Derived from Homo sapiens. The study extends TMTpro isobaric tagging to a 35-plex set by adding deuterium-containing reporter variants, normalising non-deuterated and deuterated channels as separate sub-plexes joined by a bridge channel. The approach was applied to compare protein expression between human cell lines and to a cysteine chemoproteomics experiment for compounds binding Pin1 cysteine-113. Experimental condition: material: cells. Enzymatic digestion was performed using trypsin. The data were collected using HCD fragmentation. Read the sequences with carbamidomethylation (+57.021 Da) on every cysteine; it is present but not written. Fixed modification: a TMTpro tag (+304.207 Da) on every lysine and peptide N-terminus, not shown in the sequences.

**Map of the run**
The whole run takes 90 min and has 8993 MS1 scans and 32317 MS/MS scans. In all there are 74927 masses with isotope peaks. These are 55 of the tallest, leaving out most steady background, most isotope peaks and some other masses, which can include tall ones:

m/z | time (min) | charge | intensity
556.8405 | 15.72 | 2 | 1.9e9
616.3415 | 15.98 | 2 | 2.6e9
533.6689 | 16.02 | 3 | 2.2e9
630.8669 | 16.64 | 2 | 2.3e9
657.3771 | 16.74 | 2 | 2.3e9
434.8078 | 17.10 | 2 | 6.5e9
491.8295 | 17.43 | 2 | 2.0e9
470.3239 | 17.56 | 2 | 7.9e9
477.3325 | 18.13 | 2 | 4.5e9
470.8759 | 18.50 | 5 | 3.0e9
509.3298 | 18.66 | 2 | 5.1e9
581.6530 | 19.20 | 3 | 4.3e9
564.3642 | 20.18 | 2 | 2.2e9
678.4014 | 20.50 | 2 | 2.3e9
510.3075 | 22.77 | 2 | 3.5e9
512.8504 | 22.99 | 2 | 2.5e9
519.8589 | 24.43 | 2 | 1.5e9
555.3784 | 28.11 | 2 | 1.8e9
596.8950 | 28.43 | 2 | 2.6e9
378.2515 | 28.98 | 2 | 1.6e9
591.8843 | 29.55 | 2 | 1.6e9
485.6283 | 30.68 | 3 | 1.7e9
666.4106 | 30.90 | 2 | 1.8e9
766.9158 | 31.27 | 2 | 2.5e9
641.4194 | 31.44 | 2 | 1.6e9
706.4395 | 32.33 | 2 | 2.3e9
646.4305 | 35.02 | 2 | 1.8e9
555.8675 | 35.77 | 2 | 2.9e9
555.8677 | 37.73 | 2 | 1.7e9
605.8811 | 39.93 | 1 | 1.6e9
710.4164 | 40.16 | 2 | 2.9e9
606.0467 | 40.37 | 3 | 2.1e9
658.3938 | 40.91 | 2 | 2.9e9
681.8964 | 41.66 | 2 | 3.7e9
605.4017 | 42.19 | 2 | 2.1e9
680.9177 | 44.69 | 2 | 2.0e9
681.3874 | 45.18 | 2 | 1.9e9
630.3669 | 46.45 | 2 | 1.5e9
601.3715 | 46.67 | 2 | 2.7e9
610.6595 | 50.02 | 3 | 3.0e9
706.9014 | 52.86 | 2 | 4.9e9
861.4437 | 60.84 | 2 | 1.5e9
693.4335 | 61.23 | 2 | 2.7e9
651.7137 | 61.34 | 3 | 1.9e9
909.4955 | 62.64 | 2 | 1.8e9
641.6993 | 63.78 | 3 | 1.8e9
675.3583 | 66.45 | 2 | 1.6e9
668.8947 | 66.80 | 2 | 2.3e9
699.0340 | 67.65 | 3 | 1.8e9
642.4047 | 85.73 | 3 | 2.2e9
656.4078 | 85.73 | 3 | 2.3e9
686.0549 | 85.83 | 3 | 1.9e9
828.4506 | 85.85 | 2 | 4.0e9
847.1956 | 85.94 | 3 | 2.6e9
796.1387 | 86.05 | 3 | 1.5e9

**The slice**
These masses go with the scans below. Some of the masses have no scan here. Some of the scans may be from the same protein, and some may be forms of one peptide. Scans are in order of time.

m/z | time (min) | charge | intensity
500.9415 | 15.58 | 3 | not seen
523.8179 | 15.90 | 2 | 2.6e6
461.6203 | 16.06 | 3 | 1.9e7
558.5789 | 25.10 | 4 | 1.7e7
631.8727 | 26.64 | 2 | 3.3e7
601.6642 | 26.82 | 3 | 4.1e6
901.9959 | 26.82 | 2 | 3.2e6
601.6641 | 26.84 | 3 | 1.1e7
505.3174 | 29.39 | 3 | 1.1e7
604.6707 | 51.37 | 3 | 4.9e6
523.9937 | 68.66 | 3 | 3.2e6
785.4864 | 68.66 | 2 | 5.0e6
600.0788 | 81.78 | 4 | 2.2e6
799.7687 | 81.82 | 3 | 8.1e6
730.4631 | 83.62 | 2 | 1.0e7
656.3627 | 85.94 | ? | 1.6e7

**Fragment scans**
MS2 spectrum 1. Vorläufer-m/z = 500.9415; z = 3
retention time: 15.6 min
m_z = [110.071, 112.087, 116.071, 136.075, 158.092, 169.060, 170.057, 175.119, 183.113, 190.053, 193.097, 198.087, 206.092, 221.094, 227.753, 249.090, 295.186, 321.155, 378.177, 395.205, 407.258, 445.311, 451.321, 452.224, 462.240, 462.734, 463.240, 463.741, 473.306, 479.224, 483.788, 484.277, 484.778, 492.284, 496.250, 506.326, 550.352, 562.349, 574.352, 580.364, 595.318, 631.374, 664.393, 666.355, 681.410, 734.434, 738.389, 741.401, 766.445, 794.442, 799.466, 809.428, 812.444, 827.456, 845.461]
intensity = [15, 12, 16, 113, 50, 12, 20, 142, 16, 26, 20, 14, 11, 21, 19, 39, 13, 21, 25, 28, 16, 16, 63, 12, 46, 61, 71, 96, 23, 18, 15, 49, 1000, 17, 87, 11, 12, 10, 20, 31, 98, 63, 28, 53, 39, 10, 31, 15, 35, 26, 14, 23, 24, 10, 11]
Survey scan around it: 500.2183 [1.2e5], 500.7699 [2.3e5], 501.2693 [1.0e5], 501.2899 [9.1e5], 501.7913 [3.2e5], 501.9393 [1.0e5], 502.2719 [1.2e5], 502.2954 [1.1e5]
Candidate peptides: unidentified

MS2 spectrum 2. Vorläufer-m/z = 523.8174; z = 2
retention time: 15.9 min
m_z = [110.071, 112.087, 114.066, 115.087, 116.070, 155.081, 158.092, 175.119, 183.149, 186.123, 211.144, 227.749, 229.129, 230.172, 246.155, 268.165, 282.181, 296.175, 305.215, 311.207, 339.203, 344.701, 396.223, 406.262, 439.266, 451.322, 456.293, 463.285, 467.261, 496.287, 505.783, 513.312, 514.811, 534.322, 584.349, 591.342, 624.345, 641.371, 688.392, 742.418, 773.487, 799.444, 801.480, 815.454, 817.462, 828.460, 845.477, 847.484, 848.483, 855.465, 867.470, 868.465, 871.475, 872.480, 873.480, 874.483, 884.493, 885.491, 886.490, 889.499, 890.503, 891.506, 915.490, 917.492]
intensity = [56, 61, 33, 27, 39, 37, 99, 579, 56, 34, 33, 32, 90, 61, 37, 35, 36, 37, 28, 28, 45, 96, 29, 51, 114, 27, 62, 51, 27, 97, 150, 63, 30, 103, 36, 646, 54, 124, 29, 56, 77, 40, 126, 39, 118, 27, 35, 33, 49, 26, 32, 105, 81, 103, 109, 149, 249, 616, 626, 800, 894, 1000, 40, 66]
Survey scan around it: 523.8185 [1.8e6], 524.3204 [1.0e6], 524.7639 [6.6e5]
Candidate peptides:
* TGAGPLAR - high
Matched peaks: 112.09 immonium R-NH3; 158.09 y1-NH3; 175.12 y1; 229.13 y2-NH3; 246.16 y2; 268.17 internal GPL; 282.18 internal PLA; 305.22 whole tag; 339.20 internal AGPL; 406.26 b1; 439.27 y4-NH3; 456.29 y4; 463.29 b2; 496.29 y5-NH3; 513.31 y5; 514.81 precursor-H2O 2+; 534.32 b3; 584.35 y6; 591.34 b4; 624.35 y7-NH3; 641.37 y7; 688.39 b5; 773.49 a6; 801.48 b6

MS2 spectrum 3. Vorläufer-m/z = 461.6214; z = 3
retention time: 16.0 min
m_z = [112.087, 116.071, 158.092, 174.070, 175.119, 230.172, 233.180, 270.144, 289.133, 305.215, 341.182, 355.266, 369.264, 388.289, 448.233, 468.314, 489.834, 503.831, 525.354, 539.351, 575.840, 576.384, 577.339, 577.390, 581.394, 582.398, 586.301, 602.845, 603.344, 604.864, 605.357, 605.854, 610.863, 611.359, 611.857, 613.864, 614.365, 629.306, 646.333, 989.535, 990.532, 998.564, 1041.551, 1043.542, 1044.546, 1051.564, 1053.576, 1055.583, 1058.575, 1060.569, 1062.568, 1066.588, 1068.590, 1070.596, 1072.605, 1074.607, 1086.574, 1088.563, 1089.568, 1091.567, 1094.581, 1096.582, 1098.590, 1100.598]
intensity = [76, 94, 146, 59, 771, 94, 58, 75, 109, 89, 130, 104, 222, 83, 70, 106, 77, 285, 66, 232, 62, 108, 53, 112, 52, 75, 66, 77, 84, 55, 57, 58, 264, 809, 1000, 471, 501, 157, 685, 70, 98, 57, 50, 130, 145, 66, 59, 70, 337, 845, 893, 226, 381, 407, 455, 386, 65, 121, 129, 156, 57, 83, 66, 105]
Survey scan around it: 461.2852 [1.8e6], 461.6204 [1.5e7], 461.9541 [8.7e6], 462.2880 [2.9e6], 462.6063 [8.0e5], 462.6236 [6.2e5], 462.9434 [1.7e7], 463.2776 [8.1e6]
Candidate peptides:
* KPTAAMR - fairly high
Matched peaks: 112.09 immonium R-NH3; 158.09 y1-NH3; 175.12 y1; 270.14 internal PTA; 289.13 y2-NH3; 305.22 whole tag; 341.18 internal PTAA; 369.26 b1 2+; 448.23 y4; 468.31 b3 2+; 503.83 b4 2+; 539.35 b5 2+; 604.86 b6 2+; 629.31 y6-NH3; 646.33 y6

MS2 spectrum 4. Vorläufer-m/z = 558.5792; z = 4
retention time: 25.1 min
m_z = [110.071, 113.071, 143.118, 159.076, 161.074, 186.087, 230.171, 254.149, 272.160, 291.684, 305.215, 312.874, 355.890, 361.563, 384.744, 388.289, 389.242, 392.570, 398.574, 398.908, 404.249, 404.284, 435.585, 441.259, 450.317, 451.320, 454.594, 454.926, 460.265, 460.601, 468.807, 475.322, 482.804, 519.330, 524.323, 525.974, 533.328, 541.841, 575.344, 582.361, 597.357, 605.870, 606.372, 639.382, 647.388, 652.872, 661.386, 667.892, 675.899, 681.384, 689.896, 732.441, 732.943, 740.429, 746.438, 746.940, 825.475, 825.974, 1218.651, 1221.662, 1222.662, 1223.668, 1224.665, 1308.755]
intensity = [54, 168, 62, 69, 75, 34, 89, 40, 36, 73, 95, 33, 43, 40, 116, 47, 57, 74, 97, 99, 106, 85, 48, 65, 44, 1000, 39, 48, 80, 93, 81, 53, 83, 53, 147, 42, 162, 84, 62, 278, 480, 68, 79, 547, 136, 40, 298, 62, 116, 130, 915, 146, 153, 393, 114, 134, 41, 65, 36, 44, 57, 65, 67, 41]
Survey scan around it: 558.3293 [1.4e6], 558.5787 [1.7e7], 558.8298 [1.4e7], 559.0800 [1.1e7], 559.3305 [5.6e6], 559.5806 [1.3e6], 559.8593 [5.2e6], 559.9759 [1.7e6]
Candidate peptides:
* VAHRPVTQQGLTGMK - high
Matched peaks: 110.07 immonium H; 159.08 internal TG; 186.09 internal QG; 254.15 internal GLT-H2O; 272.16 internal GLT; 291.68 y2 2+; 305.22 whole tag; 355.89 b7 3+; 384.74 b4 2+; 398.57 b8 3+; 398.91 b8 3+ isotope; 404.28 b1; 441.26 b9 3+; 451.32 y1; 460.27 b10 3+; 460.60 b10 3+ isotope; 475.32 b2; 482.80 b6 2+; 524.32 b7-H2O 2+; 533.33 b7 2+; 582.36 y2; 597.36 b8 2+; 639.38 y3; 652.87 b9-NH3 2+; 661.39 b9 2+; 681.38 b10-NH3 2+; 689.90 b10 2+; 740.43 y4; 746.44 b11 2+; 746.94 b11 2+ isotope; 825.48 b13 2+; 825.97 b13 2+ isotope

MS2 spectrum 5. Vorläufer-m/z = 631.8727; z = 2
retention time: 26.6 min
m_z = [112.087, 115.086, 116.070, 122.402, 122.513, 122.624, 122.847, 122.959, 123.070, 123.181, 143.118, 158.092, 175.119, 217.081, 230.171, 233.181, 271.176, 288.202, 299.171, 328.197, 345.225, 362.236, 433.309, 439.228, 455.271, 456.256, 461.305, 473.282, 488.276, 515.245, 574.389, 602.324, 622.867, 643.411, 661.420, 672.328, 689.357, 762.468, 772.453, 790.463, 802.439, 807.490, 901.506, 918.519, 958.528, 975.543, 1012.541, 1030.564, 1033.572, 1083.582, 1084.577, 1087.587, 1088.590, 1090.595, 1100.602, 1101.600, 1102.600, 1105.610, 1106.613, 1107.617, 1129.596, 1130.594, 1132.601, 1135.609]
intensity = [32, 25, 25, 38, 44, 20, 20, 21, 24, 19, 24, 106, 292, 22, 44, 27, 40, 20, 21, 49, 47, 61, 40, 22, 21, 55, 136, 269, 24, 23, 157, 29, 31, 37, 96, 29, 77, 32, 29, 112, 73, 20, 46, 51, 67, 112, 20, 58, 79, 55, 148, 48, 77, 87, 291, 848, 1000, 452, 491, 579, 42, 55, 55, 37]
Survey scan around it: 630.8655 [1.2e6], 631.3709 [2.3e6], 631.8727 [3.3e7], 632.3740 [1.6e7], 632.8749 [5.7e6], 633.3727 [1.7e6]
Candidate peptides:
* GVISEQGLR - high
Matched peaks: 112.09 immonium R-NH3; 158.09 y1-NH3; 175.12 y1; 271.18 y2-NH3; 288.20 y2; 299.17 internal QGL; 328.20 y3-NH3; 345.23 y3; 362.24 b1; 433.31 a2; 455.27 y4-H2O; 456.26 y4-NH3; 461.31 b2; 473.28 y4; 574.39 b3; 602.32 y5; 622.87 precursor-H2O 2+; 643.41 b4-H2O; 661.42 b4; 672.33 y6-NH3; 689.36 y6; 762.47 a5; 772.45 b5-H2O; 790.46 b5; 802.44 y7; 901.51 y8; 918.52 b6; 975.54 b7

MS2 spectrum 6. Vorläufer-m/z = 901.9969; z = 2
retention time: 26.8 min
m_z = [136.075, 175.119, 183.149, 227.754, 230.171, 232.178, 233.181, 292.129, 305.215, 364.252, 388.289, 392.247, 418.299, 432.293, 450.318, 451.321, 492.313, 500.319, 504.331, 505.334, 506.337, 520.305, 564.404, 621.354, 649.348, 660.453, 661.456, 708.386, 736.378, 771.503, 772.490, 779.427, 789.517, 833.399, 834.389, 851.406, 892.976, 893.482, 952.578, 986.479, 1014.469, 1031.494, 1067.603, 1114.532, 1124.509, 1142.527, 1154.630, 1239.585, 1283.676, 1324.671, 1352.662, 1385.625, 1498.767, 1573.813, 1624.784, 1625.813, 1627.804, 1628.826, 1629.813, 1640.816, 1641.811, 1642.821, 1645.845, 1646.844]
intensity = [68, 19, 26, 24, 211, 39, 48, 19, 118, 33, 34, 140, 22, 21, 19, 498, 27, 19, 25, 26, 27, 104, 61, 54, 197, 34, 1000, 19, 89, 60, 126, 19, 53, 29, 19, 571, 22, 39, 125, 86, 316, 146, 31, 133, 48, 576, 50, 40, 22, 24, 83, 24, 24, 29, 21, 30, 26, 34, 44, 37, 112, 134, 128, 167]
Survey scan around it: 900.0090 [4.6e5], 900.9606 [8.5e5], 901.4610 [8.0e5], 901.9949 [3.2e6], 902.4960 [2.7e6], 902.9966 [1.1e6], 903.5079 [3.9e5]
Candidate peptides:
* SQESDYQPIK - high
Matched peaks: 136.08 immonium Y; 292.13 internal YQ; 305.22 whole tag; 364.25 a1; 392.25 b1; 451.32 y1; 492.31 a2; 520.31 b2; 564.40 y2; 621.35 a3; 649.35 b3; 661.46 y3; 708.39 a4; 736.38 b4; 771.50 y4-H2O; 772.49 y4-NH3; 789.52 y4; 833.40 b5-H2O; 851.41 b5; 893.48 precursor-NH3 2+; 952.58 y5; 986.48 a6; 1014.47 b6; 1067.60 y6; 1114.53 a7; 1124.51 b7-H2O; 1142.53 b7; 1154.63 y7; 1239.59 b8; 1283.68 y8; 1324.67 a9; 1352.66 b9

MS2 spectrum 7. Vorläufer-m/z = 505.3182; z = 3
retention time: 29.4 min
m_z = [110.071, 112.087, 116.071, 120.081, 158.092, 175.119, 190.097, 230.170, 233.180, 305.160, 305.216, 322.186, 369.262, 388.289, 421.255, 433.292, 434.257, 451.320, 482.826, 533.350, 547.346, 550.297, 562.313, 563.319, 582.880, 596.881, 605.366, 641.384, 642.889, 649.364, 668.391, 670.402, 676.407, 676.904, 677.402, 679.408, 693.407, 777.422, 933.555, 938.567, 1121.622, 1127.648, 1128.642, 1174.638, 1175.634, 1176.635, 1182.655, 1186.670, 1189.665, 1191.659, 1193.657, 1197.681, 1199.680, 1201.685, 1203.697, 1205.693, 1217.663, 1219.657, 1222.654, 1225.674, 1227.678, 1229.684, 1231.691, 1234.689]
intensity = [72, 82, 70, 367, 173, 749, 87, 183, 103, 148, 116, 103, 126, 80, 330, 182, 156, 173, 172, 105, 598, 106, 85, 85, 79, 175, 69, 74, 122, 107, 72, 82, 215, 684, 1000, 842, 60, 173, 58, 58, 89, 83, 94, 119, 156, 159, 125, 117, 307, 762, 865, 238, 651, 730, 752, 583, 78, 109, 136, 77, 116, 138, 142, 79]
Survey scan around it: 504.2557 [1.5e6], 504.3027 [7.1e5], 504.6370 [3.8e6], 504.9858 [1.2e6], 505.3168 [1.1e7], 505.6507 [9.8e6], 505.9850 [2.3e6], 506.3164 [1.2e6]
Candidate peptides:
* KQVEVFR - high
Matched peaks: 112.09 immonium R-NH3; 120.08 immonium F; 158.09 y1-NH3; 175.12 y1; 305.16 y2-NH3; 305.22 whole tag; 322.19 y2; 369.26 b1 2+; 421.26 y3; 433.29 b2 2+; 482.83 b3 2+; 547.35 b4 2+; 550.30 y4; 596.88 b5 2+; 649.36 y5; 777.42 y6

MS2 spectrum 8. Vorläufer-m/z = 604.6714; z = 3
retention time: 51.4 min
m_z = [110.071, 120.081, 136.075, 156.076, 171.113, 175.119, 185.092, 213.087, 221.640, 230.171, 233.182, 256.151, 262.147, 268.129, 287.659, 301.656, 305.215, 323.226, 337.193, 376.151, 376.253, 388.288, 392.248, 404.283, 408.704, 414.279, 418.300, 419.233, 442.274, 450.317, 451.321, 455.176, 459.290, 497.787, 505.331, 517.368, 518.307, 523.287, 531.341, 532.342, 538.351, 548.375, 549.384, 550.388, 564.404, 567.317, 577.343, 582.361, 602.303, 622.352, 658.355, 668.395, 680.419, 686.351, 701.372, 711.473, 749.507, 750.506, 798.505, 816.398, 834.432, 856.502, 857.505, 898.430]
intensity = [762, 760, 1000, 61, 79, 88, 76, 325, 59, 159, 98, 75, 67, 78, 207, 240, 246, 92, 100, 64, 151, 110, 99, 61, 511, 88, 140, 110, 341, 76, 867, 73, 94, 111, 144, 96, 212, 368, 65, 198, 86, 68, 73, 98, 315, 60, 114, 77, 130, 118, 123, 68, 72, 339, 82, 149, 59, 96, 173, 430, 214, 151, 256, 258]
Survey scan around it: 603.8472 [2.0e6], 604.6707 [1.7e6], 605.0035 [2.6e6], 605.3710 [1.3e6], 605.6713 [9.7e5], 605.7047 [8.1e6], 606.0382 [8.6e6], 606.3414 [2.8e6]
Candidate peptides:
* HCVDPTSFLK - high
Matched peaks: 110.07 immonium H; 120.08 immonium F; 185.09 internal DP-CO; 213.09 internal DP; 221.64 b1 2+; 301.66 b2 2+; 305.22 whole tag; 408.70 b4 2+; 414.28 a1; 442.27 b1; 451.32 y1; 564.40 y2; 602.30 b2; 701.37 b3; 711.47 y3; 798.51 y4; 816.40 b4

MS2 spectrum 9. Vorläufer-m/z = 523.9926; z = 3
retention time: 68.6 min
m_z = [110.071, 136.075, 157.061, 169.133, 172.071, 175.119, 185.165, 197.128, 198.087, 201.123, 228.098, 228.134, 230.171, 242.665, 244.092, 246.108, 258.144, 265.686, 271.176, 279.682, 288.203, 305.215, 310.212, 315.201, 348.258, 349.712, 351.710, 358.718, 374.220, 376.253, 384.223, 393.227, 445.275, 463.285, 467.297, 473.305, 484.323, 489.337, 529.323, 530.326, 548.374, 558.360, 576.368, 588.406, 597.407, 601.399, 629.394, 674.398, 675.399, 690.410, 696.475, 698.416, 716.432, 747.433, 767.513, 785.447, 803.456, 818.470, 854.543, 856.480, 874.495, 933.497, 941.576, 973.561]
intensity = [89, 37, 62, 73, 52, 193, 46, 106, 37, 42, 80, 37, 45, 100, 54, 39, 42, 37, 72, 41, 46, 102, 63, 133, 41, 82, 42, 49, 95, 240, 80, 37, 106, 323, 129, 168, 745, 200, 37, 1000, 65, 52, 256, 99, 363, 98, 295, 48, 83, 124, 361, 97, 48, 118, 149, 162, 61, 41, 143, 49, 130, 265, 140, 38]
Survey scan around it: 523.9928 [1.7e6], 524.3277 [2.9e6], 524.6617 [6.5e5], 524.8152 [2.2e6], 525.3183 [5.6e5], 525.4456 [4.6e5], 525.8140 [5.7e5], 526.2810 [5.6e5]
Candidate peptides:
* PAGVSSAVIPVLR - high
Matched peaks: 169.13 internal PV-CO; 175.12 y1; 197.13 internal PV; 228.10 internal SSA-H2O; 228.13 internal AGV; 242.67 y4 2+; 246.11 internal SSA; 258.14 internal SAV; 271.18 y2-NH3; 288.20 y2; 305.22 whole tag; 310.21 internal VIP; 467.30 y4-NH3; 473.31 b2; 484.32 y4; 530.33 b3; 597.41 y5; 601.40 a4; 629.39 b4; 696.48 y6; 698.42 b5-H2O; 716.43 b5; 767.51 y7; 785.45 b6-H2O; 803.46 b6; 854.54 y8; 856.48 b7-H2O; 874.50 b7; 941.58 y9; 973.56 b8

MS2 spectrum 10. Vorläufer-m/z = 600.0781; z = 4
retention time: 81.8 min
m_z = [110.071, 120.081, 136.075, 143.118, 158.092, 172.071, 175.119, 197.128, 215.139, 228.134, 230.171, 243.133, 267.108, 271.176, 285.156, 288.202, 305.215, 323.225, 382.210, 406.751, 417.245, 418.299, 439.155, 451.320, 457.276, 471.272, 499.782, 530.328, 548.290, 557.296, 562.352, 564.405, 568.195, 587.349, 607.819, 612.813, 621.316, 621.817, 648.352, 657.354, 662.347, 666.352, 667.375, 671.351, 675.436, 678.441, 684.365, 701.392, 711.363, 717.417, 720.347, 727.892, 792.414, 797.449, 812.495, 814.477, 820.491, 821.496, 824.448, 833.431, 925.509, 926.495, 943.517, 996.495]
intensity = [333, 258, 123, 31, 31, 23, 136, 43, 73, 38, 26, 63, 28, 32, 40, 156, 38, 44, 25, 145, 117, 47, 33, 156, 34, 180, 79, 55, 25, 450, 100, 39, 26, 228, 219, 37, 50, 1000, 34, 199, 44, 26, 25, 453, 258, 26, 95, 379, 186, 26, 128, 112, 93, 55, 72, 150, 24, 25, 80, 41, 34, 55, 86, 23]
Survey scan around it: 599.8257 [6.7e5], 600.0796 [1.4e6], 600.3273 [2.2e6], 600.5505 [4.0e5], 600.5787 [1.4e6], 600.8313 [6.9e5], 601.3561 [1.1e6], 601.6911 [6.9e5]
Candidate peptides:
* SGLLHEGDEVLEINGIEIR - high
Matched peaks: 110.07 immonium H; 158.09 y1-NH3; 172.07 internal NG; 175.12 y1; 215.14 internal LE-CO; 228.13 internal IN; 243.13 internal LE; 267.11 internal HE; 271.18 y2-NH3; 285.16 internal ING; 288.20 y2; 305.22 whole tag; 406.75 b5 2+; 417.25 y3; 439.16 internal HEGD; 471.27 b6 2+; 499.78 b7 2+; 530.33 y4; 548.29 b8-H2O 2+; 557.30 b8 2+; 562.35 b3; 587.35 y5; 612.81 b9-H2O 2+; 621.82 b9 2+; 662.35 b10-H2O 2+; 671.35 b10 2+; 675.44 b4; 684.37 y6-NH3; 701.39 y6; 727.89 b11 2+; 792.41 b12 2+; 797.45 y7-NH3; 812.50 b5; 814.48 y7; 925.51 y8-H2O; 926.50 y8-NH3; 943.52 y8

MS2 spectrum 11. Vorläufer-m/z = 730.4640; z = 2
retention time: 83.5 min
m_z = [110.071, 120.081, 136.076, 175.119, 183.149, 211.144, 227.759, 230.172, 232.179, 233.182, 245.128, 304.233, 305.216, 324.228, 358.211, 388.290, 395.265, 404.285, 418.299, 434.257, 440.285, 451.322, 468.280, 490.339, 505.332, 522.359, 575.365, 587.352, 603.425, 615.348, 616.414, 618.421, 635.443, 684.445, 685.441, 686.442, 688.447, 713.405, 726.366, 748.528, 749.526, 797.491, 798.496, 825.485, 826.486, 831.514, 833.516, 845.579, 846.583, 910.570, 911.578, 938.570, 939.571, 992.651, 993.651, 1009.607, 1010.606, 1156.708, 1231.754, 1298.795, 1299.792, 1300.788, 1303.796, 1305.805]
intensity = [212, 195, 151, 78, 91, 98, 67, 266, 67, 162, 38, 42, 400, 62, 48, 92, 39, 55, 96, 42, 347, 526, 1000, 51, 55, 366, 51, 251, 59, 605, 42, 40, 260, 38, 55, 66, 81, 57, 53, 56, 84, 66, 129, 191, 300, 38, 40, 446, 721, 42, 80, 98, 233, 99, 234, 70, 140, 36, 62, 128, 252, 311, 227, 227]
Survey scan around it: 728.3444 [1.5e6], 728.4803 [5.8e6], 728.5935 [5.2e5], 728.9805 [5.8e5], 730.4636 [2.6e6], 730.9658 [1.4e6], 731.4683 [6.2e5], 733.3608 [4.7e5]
Candidate peptides:
* YFPLLAK - high
Matched peaks: 120.08 immonium F; 136.08 immonium Y; 183.15 internal PL-CO; 211.14 internal PL; 245.13 internal FP; 305.22 whole tag; 324.23 internal PLL; 358.21 internal FPL; 395.27 internal PLLA; 440.29 a1; 451.32 y1; 468.28 b1; 505.33 y2-NH3; 522.36 y2; 587.35 a2; 615.35 b2; 618.42 y3-NH3; 635.44 y3; 748.53 y4; 797.49 a4; 825.49 b4; 845.58 y5; 910.57 a5; 938.57 b5; 992.65 y6; 1009.61 b6

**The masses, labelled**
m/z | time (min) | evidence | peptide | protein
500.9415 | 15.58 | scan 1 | unassigned | -
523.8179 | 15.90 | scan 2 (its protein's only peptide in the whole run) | TGAGPLAR | RFX5 (rests on one peptide)
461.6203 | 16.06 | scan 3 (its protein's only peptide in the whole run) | KPTAAMR | GAN (rests on one peptide)
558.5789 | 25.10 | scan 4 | VAHRPVTQQGLTGMK | IFT74
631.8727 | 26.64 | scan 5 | GVISEQGLR | URB1
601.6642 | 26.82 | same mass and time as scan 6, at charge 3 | SQESDYQPIK | IFT74
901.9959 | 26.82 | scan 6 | SQESDYQPIK | IFT74
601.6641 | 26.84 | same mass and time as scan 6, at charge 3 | SQESDYQPIK | IFT74
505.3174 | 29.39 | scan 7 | KQVEVFR | PSME2
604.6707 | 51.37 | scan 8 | HCVDPTSFLK | UTP20
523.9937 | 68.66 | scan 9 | PAGVSSAVIPVLR | URB1
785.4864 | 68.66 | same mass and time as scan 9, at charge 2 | PAGVSSAVIPVLR | URB1
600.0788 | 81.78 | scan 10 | SGLLHEGDEVLEINGIEIR | PALS1
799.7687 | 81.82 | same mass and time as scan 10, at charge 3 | SGLLHEGDEVLEINGIEIR | PALS1
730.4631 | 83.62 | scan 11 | YFPLLAK | UTP20
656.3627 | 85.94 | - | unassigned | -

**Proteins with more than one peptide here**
- Scans 4 and 6: 2 peptides of Intraflagellar transport protein 74 homolog (IFT74, Q96LB3). These scans cover residues 67-81 and 567-576 of its 600 residues.
- Scans 5 and 9: 2 peptides of Nucleolar pre-ribosomal-associated protein 1 (URB1, O60287). These scans cover residues 586-594 and 1287-1299 of its 2271 residues.
- Scans 8 and 11: 2 peptides of Small subunit processome component 20 homolog (UTP20, O75691). These scans cover residues 1215-1221 and 1383-1392 of its 2785 residues.